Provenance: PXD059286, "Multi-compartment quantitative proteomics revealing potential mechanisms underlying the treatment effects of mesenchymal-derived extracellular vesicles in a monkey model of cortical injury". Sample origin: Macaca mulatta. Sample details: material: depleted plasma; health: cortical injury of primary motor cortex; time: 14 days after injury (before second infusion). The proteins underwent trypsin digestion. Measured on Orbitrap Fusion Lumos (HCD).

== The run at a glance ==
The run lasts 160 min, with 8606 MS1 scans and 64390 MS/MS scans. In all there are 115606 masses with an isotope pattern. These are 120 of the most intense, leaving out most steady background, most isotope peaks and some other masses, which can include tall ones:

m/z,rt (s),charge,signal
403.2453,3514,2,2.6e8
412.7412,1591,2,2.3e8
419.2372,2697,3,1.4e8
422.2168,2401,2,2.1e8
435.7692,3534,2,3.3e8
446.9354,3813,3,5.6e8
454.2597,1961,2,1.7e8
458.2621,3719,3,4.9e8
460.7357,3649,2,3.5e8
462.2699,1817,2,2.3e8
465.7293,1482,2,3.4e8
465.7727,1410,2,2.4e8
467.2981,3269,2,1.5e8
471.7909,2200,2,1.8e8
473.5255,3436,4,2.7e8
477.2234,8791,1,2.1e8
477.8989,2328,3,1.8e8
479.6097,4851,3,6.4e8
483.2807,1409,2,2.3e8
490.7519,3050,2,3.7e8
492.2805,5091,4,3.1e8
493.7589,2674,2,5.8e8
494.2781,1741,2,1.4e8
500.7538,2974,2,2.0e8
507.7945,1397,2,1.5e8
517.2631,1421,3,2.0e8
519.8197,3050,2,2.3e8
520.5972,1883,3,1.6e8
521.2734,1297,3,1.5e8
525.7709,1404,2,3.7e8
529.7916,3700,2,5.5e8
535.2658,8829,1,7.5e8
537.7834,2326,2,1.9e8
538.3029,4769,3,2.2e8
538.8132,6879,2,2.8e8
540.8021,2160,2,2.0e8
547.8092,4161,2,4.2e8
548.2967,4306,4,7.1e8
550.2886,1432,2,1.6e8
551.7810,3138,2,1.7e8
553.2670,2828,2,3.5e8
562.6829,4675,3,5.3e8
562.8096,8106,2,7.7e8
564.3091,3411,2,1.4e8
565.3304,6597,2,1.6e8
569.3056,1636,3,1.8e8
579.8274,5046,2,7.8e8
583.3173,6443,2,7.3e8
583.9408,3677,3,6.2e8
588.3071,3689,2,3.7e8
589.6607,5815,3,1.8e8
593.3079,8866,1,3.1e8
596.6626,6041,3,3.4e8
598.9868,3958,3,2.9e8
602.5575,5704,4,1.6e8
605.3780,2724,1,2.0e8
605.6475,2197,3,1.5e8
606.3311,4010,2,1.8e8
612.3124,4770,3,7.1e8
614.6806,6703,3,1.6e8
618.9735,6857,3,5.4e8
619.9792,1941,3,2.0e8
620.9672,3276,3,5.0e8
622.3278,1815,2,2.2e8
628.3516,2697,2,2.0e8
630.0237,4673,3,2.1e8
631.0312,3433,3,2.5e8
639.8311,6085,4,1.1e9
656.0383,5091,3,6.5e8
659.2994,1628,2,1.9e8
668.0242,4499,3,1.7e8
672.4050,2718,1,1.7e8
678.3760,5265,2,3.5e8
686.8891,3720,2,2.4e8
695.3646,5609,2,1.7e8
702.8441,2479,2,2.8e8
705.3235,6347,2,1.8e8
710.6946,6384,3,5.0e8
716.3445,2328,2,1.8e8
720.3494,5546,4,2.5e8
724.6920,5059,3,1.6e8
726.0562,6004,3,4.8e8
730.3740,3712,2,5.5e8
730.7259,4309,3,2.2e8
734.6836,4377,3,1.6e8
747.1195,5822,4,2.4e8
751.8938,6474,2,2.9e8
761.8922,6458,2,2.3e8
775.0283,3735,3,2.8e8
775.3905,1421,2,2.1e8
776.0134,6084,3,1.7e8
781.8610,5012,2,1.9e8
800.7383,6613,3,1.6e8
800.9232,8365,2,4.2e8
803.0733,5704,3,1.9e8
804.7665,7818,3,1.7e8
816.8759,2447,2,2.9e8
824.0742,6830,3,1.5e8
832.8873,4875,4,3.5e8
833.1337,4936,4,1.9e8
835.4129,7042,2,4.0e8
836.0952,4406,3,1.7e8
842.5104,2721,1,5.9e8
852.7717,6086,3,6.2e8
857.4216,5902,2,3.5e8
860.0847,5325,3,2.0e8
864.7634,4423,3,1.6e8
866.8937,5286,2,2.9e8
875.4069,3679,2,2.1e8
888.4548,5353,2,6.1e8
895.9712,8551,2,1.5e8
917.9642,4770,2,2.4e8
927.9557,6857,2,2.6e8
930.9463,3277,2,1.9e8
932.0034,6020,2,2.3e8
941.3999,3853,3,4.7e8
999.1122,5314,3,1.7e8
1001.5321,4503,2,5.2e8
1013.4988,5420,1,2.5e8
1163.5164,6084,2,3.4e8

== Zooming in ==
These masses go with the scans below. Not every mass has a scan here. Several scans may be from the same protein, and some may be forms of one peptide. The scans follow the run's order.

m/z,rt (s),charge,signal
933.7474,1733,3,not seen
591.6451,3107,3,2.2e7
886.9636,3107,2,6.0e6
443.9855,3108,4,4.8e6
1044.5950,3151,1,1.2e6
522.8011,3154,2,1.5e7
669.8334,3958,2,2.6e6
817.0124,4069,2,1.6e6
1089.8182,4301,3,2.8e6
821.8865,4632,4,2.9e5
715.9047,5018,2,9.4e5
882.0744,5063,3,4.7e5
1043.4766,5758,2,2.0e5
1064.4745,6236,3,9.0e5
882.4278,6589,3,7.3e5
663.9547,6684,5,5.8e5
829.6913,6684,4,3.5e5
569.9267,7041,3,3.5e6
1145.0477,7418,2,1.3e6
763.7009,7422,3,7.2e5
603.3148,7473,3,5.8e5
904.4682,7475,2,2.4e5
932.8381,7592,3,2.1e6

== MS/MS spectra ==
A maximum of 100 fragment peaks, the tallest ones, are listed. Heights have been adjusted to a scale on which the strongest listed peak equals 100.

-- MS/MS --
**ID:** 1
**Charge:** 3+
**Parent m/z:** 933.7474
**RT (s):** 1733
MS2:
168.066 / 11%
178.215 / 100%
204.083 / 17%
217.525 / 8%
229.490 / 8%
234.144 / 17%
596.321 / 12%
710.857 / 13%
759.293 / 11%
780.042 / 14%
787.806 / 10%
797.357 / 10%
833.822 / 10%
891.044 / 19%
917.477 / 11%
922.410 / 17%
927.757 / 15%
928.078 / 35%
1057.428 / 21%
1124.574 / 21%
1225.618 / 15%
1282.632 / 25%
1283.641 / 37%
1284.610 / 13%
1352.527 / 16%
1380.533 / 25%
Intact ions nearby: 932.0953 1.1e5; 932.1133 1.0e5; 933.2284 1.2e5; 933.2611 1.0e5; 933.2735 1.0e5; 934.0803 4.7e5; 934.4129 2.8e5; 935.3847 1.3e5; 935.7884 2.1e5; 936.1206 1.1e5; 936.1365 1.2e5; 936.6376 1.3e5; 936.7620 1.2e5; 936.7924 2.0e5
Top candidate: C(cam)ADDVRPQDC(cam)YHGTGEQYRGTVSK
Probability: 0.90
From: Hepatocyte growth factor-like protein (MST1, A0A5F7ZVA6)
Ion assignments:
ion	m/z
y2	234.144
y10	1124.574
y11	1225.618
y12	1282.632
b9	1057.428
b11	1380.533
b12^2	759.293
b13^2	787.806
a2	204.083
a11	1352.527
prec-H2O^3	927.757
prec-NH3^3	928.078
y12 iso1	1283.641

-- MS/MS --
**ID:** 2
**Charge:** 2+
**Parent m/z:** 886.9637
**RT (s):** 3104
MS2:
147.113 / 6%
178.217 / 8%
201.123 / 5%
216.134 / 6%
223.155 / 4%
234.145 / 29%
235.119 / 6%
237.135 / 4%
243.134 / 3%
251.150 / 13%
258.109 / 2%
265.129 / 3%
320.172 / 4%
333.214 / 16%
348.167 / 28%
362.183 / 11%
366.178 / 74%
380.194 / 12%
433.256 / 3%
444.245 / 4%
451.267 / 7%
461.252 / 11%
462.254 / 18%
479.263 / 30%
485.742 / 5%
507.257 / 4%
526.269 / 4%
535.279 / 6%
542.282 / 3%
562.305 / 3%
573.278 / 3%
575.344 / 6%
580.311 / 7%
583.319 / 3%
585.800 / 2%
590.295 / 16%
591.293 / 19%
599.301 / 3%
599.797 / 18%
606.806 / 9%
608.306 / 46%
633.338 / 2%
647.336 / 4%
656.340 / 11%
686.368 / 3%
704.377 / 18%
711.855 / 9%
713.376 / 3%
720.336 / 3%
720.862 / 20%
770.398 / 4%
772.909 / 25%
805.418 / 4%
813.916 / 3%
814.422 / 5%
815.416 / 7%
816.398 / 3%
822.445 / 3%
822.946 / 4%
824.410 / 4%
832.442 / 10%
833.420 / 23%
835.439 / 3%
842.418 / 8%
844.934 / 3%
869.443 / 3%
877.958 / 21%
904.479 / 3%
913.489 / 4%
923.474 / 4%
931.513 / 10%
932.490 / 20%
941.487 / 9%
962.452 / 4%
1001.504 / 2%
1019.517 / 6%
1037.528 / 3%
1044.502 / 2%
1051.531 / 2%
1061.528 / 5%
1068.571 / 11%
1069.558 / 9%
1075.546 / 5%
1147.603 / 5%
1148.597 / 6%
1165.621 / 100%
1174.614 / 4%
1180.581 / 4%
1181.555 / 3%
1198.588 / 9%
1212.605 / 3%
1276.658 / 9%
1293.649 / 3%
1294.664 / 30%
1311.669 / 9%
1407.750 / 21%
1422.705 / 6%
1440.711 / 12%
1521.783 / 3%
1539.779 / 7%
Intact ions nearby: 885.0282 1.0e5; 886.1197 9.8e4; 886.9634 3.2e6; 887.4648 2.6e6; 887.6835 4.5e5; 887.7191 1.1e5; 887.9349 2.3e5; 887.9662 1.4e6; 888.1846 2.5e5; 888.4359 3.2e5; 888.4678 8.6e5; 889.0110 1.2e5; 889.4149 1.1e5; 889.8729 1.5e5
Top candidate: EVHLEPHVQEIEVSK
Probability: 0.99
From: Plasminogen (PLG, P12545)
Ion assignments:
ion	m/z
y1	147.113
y2	234.145
y3	333.214
y4	462.254
y5	575.344
y6	704.377
y7	832.442
y8	931.513
y9	1068.571
y10	1165.621
y10^2	583.319
y11	1294.664
y12	1407.750
y13^2	772.909
y14^2	822.445
b3	366.178
b4	479.263
b5	608.306
b7	842.418
b8	941.487
b9	1069.558
b9^2	535.279
b10	1198.588
b10^2	599.797
b11	1311.669
b11^2	656.340
b12	1440.711
b12^2	720.862
b13	1539.779
b13^2	770.398
b14^2	813.916
y2-H2O	216.134
y4-H2O	444.245
y6-H2O	686.368
y7-NH3	815.416
y10-H2O	1147.603
y10-NH3	1148.597
y11-H2O	1276.658
b3-H2O	348.167
b4-H2O	461.252
b5-H2O	590.295
b7-H2O	824.410
b8-H2O	923.474
b9-H2O	1051.531
b9-H2O^2	526.269
b10-H2O	1180.581
b10-NH3	1181.555
b11-H2O	1293.649
b11-H2O^2	647.336
b12-H2O	1422.705
b12-H2O^2	711.855
b13-H2O	1521.783
a2	201.123
a4	451.267
a5	580.311
a7	814.422
a8	913.489
prec-H2O^2	877.958
internal-HL-CO	223.155
internal-PH	235.119
internal-VH	237.135
internal-LE	243.134
internal-HL	251.150
internal-QE	258.109
internal-HLE-H2O	362.183
internal-HLE	380.194
internal-PHVQE	591.293
y14^2 iso1	822.946

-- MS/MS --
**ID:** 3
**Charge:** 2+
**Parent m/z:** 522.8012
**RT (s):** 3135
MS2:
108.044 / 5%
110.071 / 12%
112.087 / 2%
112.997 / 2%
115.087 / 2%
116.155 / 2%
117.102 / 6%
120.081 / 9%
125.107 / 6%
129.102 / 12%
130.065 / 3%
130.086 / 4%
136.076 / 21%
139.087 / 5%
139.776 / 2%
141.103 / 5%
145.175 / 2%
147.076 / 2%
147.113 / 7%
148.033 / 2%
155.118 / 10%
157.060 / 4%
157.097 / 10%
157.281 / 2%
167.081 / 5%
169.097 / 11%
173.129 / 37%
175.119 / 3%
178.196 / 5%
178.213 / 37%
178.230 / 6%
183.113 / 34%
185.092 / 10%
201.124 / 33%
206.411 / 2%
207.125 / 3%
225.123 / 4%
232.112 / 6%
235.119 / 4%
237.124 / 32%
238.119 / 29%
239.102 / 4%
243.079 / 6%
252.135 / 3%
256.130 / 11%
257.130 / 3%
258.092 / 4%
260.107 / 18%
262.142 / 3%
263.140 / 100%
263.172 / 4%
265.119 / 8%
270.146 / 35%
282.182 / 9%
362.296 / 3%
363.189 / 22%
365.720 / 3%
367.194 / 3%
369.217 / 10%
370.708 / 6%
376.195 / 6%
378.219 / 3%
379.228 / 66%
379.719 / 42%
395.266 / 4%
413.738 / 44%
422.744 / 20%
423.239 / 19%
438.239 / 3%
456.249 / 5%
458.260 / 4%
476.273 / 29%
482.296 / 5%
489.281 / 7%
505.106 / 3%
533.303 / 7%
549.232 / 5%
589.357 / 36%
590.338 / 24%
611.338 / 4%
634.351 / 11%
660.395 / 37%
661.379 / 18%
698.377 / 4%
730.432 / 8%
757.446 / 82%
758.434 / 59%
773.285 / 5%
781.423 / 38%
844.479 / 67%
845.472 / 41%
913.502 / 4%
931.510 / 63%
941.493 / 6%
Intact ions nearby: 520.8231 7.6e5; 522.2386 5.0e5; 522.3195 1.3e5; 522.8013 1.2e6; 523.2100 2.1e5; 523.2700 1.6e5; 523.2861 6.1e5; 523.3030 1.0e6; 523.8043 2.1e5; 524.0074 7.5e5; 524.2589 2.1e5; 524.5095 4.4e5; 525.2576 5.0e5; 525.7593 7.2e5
Top candidate: LSSPAIITDK
Probability: 0.99
From: Plasminogen (PLG, P12545)
Ion assignments:
ion	m/z
y1	147.113
y2	262.142
y3	363.189
y4	476.273
y5	589.357
y6	660.395
y7	757.446
y7^2	379.228
y8	844.479
y8^2	422.744
y9	931.510
b2	201.124
b5	456.249
y1-H2O	129.102
y1-NH3	130.086
y4-H2O	458.260
y8-H2O^2	413.738
y9-H2O	913.502
b2-H2O	183.113
b3-H2O	270.146
b4-H2O	367.194
b5-H2O	438.239
a2	173.129
internal-PA-CO	141.103
internal-SP-CO	157.097
internal-SP-H2O	167.081
internal-PA	169.097
internal-SP	185.092
internal-SPA-H2O	238.119
internal-SPA	256.130
internal-PAI	282.182
internal-SPAI	369.217
internal-PAII	395.266
internal-PAIITD	611.338

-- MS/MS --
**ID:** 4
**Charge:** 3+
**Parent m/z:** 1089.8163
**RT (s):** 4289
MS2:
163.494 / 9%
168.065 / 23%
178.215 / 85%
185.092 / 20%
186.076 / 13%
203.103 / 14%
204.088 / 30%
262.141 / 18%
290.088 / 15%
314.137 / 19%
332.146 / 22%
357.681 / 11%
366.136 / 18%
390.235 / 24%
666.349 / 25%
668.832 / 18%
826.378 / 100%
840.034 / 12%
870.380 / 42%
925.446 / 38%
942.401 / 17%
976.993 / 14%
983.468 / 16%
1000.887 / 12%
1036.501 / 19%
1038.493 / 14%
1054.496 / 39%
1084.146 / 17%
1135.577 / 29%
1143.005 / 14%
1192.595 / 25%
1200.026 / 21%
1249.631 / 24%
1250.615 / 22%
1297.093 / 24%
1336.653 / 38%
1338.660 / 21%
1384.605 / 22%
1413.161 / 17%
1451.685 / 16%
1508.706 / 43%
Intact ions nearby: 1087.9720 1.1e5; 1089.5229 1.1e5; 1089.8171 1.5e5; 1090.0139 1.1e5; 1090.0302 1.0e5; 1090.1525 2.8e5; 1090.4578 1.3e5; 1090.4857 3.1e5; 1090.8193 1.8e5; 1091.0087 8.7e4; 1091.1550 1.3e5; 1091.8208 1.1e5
Top candidate: TTELC(cam)AGHLAGGTDSC(cam)QGDSGGPLVC(cam)FEKDK
Probability: 0.99
From: Plasminogen (PLG, P12545)
Ion assignments:
ion	m/z
y2	262.141
y3	390.235
y5	666.349
y6	826.378
y7	925.446
y9	1135.577
y10	1192.595
y11	1249.631
y12	1336.653
y12^2	668.832
y13	1451.685
y14	1508.706
y17^2	942.401
y22^2	1143.005
b2	203.103
b3	332.146
b8	870.380
b9	983.468
b10	1054.496
b14	1384.605
b2-H2O	185.092
b3-H2O	314.137
b10-H2O	1036.501
prec-NH3^3	1084.146

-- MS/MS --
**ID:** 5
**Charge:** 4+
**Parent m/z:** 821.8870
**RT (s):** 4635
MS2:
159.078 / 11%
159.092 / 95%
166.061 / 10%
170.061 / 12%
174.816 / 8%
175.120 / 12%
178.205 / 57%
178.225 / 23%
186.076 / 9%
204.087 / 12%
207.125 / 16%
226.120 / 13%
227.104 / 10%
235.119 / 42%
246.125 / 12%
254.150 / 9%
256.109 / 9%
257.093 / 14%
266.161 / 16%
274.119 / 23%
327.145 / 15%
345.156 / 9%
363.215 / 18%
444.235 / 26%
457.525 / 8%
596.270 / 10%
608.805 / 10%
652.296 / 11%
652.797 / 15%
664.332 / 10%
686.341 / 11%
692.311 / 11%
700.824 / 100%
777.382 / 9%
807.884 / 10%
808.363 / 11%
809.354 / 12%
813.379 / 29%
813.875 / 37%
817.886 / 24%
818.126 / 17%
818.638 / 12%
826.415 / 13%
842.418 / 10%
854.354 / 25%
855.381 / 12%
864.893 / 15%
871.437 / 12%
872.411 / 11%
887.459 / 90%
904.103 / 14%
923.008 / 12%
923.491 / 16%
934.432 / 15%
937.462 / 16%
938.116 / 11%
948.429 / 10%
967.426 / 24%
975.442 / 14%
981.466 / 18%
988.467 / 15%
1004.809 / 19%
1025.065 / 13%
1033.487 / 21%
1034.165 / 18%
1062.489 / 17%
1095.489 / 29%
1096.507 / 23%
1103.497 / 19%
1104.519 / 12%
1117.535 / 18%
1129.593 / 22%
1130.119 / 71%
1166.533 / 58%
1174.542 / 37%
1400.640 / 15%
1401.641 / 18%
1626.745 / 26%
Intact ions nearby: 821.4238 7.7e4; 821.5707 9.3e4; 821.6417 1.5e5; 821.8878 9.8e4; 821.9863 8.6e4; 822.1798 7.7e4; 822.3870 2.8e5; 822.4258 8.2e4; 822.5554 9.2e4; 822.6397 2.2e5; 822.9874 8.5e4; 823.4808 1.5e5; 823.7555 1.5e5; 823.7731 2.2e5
Top candidate: WSAETPHKPQFTFTPEPHAQLEENFC(cam)R
Probability: 0.99
From: Hepatocyte growth factor-like protein (MST1, A0A5F7ZVA6)
Ion assignments:
ion	m/z
y1	175.120
y4	596.270
y6	854.354
y7	967.426
y8	1095.489
y9	1166.533
y10^2	652.296
y11	1400.640
y11^2	700.824
y13	1626.745
y13^2	813.875
y16^2	988.467
y19^2	1174.542
y22^3	904.103
y26^3	1033.487
b2	274.119
b3	345.156
b7	809.354
b8	937.462
y11-NH3^2	692.311
y14-H2O^2	855.381
b2-H2O	256.109
b3-H2O	327.145
b16-NH3^2	934.432
a2	246.125
internal-SA	159.078
internal-PH-CO	207.125
internal-PQ	226.120
internal-PE	227.104
internal-PH	235.119
internal-HK	266.161
internal-PHK	363.215
W immonium	159.092
y10^2 iso1	652.797
y11 iso1	1401.641

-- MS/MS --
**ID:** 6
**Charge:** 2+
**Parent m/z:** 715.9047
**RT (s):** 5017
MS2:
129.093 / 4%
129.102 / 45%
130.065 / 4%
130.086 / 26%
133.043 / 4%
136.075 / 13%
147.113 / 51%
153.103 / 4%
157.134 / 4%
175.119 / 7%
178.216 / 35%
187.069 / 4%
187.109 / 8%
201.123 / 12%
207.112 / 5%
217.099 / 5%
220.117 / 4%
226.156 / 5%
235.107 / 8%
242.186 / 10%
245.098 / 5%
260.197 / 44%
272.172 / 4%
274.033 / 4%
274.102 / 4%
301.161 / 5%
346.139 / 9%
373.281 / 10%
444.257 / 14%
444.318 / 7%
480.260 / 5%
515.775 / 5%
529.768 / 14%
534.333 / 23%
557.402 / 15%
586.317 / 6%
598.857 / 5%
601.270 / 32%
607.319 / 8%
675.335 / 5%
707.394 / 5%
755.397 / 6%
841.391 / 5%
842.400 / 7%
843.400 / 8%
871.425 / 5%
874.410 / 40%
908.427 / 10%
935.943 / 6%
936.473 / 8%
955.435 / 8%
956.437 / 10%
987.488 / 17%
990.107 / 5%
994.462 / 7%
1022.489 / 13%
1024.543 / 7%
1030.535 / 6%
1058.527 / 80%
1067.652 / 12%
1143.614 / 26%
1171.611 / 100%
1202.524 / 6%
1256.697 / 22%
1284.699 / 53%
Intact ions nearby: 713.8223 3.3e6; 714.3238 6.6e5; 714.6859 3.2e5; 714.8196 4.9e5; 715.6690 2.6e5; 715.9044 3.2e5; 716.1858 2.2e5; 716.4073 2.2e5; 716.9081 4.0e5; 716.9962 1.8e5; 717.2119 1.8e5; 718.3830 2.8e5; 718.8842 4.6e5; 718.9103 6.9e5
Top candidate: FSEPARADIALLK
Probability: 0.99
From: Plasminogen (PLG, P12545)
Ion assignments:
ion	m/z
y1	147.113
y2	260.197
y3	373.281
y4	444.318
y5	557.402
y10	1067.652
y10^2	534.333
y11^2	598.857
b2	235.107
b8	874.410
b9	987.488
b10	1058.527
b10^2	529.768
b11	1171.611
b12	1284.699
y1-H2O	129.102
y1-NH3	130.086
y2-H2O	242.186
b2-H2O	217.099
b3-H2O	346.139
a2	207.112
a10	1030.535
a11	1143.614
a12	1256.697
prec-NH3^2	707.394

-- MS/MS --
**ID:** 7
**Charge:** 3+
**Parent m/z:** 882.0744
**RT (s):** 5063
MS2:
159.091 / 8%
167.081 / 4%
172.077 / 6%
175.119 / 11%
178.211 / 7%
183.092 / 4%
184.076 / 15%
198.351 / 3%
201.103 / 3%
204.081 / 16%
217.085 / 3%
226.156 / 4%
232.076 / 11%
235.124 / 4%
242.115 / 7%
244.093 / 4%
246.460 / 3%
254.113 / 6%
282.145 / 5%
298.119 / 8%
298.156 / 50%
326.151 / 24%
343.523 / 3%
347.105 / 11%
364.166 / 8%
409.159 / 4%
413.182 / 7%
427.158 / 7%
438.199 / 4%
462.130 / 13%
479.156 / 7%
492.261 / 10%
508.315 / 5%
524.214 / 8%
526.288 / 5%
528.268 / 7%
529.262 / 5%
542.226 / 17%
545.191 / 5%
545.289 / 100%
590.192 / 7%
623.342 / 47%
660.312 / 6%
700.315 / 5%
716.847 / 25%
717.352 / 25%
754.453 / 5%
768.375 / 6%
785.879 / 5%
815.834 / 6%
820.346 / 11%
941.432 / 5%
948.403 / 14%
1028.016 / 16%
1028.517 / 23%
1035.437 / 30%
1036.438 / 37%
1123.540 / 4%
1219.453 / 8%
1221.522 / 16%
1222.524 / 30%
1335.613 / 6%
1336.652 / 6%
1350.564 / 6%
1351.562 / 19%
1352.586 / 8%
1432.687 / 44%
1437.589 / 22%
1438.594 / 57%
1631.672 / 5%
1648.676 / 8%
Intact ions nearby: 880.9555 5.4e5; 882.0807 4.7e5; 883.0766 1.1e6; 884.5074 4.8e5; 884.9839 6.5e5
Top candidate: C(cam)ADDQPPSILDPPDQVQFEKC(cam)GK
Probability: 0.90
From: Hepatocyte growth factor-like protein (MST1, A0A5F7ZVA6)
Ion assignments:
ion	m/z
y3	364.166
y4	492.261
y6	768.375
y9	1123.540
y11	1335.613
y12	1432.687
y12^2	716.847
y18^2	1028.016
b2	232.076
b3	347.105
b4	462.130
b5	590.192
b15-H2O	1631.672
a2	204.081
y12^2 iso1	717.352
y18^2 iso1	1028.517

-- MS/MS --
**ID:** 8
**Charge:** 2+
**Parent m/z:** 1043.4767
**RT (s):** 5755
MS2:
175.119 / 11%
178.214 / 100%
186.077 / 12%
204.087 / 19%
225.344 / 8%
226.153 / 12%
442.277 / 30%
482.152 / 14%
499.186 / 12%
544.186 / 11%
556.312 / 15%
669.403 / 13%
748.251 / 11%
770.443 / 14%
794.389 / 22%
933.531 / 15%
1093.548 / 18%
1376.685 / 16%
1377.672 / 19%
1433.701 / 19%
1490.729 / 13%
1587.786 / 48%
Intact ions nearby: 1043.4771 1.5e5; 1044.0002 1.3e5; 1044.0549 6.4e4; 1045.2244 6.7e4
Top candidate: NPDGDPGGPWC(cam)YTINPAVR
Probability: 0.99
From: Hepatocyte growth factor-like protein (MST1, A0A5F7ZVA6)
Ion assignments:
ion	m/z
y1	175.119
y4	442.277
y5	556.312
y6	669.403
y7	770.443
y8	933.531
y9	1093.548
y11	1376.685
y12	1433.701
y13	1490.729
y14	1587.786
y14^2	794.389
b5	499.186
b5-NH3	482.152

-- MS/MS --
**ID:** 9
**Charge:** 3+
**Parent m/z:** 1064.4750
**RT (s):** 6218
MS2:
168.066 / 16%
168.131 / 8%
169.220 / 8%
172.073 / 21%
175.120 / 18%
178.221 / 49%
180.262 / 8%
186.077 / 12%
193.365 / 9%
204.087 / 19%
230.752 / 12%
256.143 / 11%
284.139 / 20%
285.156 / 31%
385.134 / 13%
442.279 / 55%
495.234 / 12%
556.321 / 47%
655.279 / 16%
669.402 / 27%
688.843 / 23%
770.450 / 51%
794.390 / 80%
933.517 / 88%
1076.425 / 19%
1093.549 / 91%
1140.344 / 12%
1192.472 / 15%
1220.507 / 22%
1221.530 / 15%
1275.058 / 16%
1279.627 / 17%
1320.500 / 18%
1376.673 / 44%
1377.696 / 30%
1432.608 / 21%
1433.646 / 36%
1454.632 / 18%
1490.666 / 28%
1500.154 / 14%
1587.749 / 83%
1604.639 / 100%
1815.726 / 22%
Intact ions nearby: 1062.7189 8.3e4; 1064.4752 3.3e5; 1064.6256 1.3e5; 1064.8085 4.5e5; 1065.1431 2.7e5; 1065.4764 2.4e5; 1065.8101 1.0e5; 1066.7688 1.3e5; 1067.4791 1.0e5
Compared with scan 8, this peptide measures about 1105.46 Da heavier. Recurring here: scan 8's y4, y5, y6, y7, y8, y9, y11 and y14^2. Shifted by that mass: scan 8's b5 to 1604.639 (b14 here).
Top candidate: NGLEDNFC(cam)RNPDGDPGGPWC(cam)YTINPAVR
Probability: 0.99
From: Hepatocyte growth factor-like protein (MST1, A0A5F7ZVA6)
Ion assignments:
ion	m/z
y1	175.120
y4	442.279
y5	556.321
y6	669.402
y7	770.450
y8	933.517
y9	1093.549
y10	1279.627
y11	1376.673
y11^2	688.843
y14	1587.749
y14^2	794.390
y22^2	1275.058
b2	172.073
b3	285.156
b10	1220.507
b12	1432.608
b14	1604.639
b17	1815.726
b27-H2O^2	1500.154
internal-PW-CO	256.143
internal-PW	284.139
internal-PDGD	385.134
internal-PGGPW	495.234

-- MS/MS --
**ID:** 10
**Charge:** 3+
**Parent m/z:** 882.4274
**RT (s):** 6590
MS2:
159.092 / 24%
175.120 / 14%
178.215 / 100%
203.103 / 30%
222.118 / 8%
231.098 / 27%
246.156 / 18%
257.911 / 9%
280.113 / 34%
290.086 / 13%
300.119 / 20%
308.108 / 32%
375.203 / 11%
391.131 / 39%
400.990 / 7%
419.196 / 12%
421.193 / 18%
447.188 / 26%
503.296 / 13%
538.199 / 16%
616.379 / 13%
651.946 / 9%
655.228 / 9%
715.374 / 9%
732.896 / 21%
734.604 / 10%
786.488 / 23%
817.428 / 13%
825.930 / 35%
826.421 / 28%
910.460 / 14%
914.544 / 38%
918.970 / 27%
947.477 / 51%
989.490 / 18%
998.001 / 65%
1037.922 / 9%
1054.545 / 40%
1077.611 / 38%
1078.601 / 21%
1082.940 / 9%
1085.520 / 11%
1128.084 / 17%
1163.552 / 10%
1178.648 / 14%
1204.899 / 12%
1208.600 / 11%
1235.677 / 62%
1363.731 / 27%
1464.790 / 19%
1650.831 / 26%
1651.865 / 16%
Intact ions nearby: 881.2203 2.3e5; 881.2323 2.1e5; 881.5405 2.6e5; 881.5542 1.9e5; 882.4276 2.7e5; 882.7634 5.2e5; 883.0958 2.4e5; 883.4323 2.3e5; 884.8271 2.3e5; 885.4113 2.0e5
Top candidate: TEC(cam)FITGWGETQGTYGAGLLKEAR
Probability: 0.99
From: Plasminogen (PLG, P12545)
Ion assignments:
ion	m/z
y1	175.120
y2	246.156
y3	375.203
y4	503.296
y5	616.379
y7	786.488
y9	914.544
y10	1077.611
y11	1178.648
y12	1235.677
y13	1363.731
y14	1464.790
y14^2	732.896
y16	1650.831
y16^2	825.930
y17^2	918.970
y18^2	947.477
y19^2	998.001
y20^2	1054.545
y21^2	1128.084
b2	231.098
b3	391.131
b4	538.199
y17-NH3^2	910.460
y19-NH3^2	989.490
a2	203.103
internal-C(cam)F-CO	280.113
internal-C(cam)F	308.108
internal-C(cam)FI	421.193
W immonium	159.092

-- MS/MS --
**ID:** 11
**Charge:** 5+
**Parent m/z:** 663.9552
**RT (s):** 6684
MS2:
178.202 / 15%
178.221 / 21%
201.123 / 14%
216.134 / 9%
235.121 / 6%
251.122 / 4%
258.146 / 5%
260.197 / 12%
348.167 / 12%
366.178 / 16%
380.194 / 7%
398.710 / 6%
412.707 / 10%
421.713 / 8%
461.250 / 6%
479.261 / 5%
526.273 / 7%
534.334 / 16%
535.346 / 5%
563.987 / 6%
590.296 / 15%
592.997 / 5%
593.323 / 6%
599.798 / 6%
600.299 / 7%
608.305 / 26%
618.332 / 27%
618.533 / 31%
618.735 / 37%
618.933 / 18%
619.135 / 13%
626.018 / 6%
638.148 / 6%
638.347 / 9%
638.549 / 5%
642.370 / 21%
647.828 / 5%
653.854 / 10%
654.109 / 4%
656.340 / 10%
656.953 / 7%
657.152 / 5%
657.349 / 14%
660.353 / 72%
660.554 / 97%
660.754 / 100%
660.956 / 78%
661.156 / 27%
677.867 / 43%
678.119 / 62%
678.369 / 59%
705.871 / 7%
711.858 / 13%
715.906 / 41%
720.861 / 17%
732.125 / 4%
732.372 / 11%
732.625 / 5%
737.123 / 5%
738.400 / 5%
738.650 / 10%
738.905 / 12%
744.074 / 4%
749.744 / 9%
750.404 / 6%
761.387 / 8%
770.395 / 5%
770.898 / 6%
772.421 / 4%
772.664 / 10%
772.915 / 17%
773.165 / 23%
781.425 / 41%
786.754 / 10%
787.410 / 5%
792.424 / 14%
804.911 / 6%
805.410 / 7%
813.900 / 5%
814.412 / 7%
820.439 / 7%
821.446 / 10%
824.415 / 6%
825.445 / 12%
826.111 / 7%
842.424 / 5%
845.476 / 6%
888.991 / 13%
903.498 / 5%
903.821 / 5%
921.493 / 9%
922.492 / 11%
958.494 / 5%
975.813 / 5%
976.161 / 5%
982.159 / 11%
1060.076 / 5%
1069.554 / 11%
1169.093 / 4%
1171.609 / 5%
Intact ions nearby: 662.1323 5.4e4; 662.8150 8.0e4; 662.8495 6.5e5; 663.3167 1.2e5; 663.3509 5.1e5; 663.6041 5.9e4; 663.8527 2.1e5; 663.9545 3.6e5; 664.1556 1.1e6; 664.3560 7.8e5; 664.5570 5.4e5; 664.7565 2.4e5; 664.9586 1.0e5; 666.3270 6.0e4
Compared with scan 2, this peptide measures about 1542.83 Da heavier. Shared peaks include scan 2's b4, b5, b7, b9, b10^2, b11^2, b12^2 and b13^2.
Top candidate: EVHLEPHVQEIEVSKMFSEPARADIALLK
Probability: 0.99
From: Plasminogen (PLG, P12545)
Ion assignments:
ion	m/z
y2	260.197
y10^2	534.334
y12^2	642.370
y13^2	715.906
y14^2	781.425
y15^2	845.476
y15^3	563.987
y16^2	888.991
y16^3	592.997
y17^3	626.018
y20^3	749.744
y21^3	792.424
y22^3	825.445
y24^3	903.498
y27^5	618.332
y28^5	638.148
b3	366.178
b4	479.261
b5	608.305
b7	842.424
b7^2	421.713
b9	1069.554
b10^2	599.798
b11^2	656.340
b12^2	720.861
b13^2	770.395
y14-H2O^2	772.421
y14-NH3^2	772.915
b3-H2O	348.167
b4-H2O	461.250
b5-H2O	590.296
b7-H2O	824.415
b7-H2O^2	412.707
b9-H2O^2	526.273
b11-NH3^2	647.828
b12-H2O^2	711.858
b13-H2O^2	761.387
b14-H2O^2	804.911
a2	201.123
prec-H2O^5	660.353
prec-NH3^5	660.554
internal-SK	216.134
internal-PH	235.121
internal-HLE	380.194
b10^2 iso1	600.299
y27^5 iso1	618.533
y27^5 iso2	618.735
y27^5 iso3	618.933
y28^5 iso1	638.347
y28^5 iso2	638.549
prec-NH3^5 iso1	660.754
prec-NH3^5 iso2	660.956
prec-NH3^5 iso3	661.156
b13^2 iso1	770.898
b14-H2O^2 iso1	805.410

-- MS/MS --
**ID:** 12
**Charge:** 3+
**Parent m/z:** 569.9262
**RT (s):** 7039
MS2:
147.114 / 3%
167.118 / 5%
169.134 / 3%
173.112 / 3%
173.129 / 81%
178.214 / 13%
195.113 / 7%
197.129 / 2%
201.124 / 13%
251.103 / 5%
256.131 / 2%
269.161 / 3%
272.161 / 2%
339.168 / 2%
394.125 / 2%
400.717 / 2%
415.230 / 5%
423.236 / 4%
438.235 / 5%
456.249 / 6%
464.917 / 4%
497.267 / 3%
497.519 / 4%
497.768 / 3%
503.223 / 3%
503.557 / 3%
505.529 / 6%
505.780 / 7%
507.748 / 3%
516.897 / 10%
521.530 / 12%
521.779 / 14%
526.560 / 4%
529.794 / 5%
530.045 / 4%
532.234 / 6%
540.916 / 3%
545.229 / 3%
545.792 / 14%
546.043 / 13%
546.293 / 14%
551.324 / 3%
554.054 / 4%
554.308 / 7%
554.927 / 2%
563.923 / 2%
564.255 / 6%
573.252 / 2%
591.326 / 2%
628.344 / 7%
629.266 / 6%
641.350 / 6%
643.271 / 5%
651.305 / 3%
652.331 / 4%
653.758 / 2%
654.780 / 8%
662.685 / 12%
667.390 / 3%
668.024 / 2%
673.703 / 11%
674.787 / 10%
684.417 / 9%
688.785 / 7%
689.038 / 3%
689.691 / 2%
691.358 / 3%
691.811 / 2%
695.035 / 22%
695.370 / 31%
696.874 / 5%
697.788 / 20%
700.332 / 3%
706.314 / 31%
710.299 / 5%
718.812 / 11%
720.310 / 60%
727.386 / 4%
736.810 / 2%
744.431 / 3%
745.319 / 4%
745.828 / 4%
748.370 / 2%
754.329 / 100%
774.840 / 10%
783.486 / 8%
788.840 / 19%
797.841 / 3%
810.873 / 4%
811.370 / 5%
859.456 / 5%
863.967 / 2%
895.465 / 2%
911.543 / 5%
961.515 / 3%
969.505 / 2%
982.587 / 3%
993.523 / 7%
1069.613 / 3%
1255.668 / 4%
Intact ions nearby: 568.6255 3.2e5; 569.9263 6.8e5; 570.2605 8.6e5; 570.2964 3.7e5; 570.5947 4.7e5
Top candidate: none found

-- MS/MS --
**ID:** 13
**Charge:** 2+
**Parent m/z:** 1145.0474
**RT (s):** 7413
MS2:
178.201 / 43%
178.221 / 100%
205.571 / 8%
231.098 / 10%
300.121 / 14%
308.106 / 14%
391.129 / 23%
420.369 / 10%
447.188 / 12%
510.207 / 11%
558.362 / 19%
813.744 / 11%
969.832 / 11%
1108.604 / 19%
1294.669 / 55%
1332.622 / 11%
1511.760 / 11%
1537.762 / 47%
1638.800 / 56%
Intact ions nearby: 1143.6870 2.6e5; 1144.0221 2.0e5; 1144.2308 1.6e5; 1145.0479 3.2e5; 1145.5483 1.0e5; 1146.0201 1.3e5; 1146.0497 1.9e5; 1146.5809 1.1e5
Compared with scan 10, the neutral mass is about 356.18 Da lighter. The peaks in common include that scan's b2 and b3. Moved by the same mass: that scan's y9 to 558.362 (y6 here), y14 to 1108.604 (y11 here), y16 to 1294.669 (y13 here).
Top candidate: TEC(cam)FITGWGETQGTYGAGLLK
Probability: 0.90
From: Plasminogen (PLG, P12545)
Ion assignments:
ion	m/z
y6	558.362
y11	1108.604
y13	1294.669
y15	1537.762
y16	1638.800
b2	231.098
b3	391.129
internal-C(cam)F	308.106

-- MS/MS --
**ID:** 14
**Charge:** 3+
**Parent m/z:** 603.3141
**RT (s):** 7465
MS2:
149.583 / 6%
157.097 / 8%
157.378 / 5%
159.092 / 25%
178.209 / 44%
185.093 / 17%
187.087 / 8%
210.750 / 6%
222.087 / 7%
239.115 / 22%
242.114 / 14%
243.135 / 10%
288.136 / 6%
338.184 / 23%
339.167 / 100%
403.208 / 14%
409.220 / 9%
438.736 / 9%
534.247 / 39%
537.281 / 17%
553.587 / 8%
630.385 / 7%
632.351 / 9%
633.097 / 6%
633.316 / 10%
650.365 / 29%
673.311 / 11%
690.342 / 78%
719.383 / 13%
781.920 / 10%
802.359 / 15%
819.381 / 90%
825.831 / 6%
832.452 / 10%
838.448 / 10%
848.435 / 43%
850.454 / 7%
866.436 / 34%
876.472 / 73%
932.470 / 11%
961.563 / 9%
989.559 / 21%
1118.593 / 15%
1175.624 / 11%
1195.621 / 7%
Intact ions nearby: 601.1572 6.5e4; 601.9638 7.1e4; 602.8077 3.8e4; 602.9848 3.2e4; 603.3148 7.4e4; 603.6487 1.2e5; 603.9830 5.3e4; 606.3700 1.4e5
Top candidate: VSRFVTWIEGVMRNN
Probability: 0.99
From: Plasminogen (PLG, P12545)
Ion assignments:
ion	m/z
y3	403.208
y4	534.247
y5	633.316
y6	690.342
y7	819.381
y8	932.470
b7	876.472
b7^2	438.736
b8	989.559
b9	1118.593
b10	1175.624
b14^2	838.448
y6-NH3	673.311
y7-NH3	802.359
a8	961.563
internal-GV	157.097
internal-IE	243.135
internal-TW	288.136
W immonium	159.092

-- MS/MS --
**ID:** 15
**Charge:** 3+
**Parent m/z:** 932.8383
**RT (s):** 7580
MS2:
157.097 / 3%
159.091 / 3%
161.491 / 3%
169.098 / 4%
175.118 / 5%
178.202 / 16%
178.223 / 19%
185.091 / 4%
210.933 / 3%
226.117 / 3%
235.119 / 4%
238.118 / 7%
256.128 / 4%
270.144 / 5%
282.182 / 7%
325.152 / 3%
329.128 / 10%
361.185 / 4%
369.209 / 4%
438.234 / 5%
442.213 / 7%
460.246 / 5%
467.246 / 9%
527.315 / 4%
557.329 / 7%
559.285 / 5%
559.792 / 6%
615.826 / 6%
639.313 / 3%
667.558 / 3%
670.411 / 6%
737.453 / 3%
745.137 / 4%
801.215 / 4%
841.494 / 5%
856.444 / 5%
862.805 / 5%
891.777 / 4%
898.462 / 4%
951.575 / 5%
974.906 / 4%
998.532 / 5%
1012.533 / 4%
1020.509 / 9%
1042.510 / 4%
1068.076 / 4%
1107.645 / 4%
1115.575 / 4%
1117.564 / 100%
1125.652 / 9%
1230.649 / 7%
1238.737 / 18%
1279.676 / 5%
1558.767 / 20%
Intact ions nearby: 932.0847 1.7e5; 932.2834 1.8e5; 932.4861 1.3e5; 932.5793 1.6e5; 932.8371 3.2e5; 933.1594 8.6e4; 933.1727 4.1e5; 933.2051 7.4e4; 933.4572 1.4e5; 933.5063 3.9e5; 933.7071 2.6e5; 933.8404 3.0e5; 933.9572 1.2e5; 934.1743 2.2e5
Top candidate: LSSPAIITDKVIPAC(cam)LPSPNYVVADR
Probability: 0.90
From: Plasminogen (PLG, P12545)
Ion assignments:
ion	m/z
y1	175.118
y3	361.185
y4	460.246
y8^2	467.246
y9	1020.509
y10	1117.564
y10^2	559.285
y11	1230.649
y11^2	615.826
y14	1558.767
b11	1125.652
b12	1238.737
b3-H2O	270.144
b5-H2O	438.234
b11-H2O	1107.645
internal-SP-CO	157.097
internal-PA	169.098
internal-SP	185.091
internal-SPA-H2O	238.118
internal-SPA	256.128
internal-PAI	282.182
internal-PAC(cam)	329.128
internal-IPAC(cam)	442.213
y10^2 iso1	559.792

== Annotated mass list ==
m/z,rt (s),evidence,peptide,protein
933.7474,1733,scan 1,C(cam)ADDVRPQDC(cam)YHGTGEQYRGTVSK,MST1
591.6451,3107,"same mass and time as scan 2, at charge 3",EVHLEPHVQEIEVSK,PLG
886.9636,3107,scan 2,EVHLEPHVQEIEVSK,PLG
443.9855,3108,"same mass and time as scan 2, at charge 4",EVHLEPHVQEIEVSK,PLG
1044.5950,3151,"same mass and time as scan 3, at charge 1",LSSPAIITDK,PLG
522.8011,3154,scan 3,LSSPAIITDK,PLG
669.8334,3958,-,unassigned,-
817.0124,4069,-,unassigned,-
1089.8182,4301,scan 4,TTELC(cam)AGHLAGGTDSC(cam)QGDSGGPLVC(cam)FEKDK,PLG
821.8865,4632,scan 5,WSAETPHKPQFTFTPEPHAQLEENFC(cam)R,MST1
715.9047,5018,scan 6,FSEPARADIALLK,PLG
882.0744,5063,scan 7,C(cam)ADDQPPSILDPPDQVQFEKC(cam)GK,MST1
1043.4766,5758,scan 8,NPDGDPGGPWC(cam)YTINPAVR,MST1
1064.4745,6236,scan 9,NGLEDNFC(cam)RNPDGDPGGPWC(cam)YTINPAVR,MST1
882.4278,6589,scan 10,TEC(cam)FITGWGETQGTYGAGLLKEAR,PLG
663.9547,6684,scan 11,EVHLEPHVQEIEVSKMFSEPARADIALLK,PLG
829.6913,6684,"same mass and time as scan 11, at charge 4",EVHLEPHVQEIEVSKMFSEPARADIALLK,PLG
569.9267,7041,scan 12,unassigned,-
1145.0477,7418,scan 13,TEC(cam)FITGWGETQGTYGAGLLK,PLG
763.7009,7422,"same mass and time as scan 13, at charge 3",TEC(cam)FITGWGETQGTYGAGLLK,PLG
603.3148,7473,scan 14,VSRFVTWIEGVMRNN,PLG
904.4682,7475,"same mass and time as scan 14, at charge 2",VSRFVTWIEGVMRNN,PLG
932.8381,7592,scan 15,LSSPAIITDKVIPAC(cam)LPSPNYVVADR,PLG

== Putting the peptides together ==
- Scans 1, 5, 7, 8 and 9: 5 peptides of Hepatocyte growth factor-like protein (MST1, A0A5F7ZVA6). These scans cover residues 164-191, 375-398, 408-434 and 462-484 of its 725 residues.
- Scans 2, 3, 4, 6, 10, 11, 13, 14 and 15: 9 peptides of Plasminogen (PLG, P12545). These scans cover residues 642-720, 741-771 and 796-810 of its 810 residues.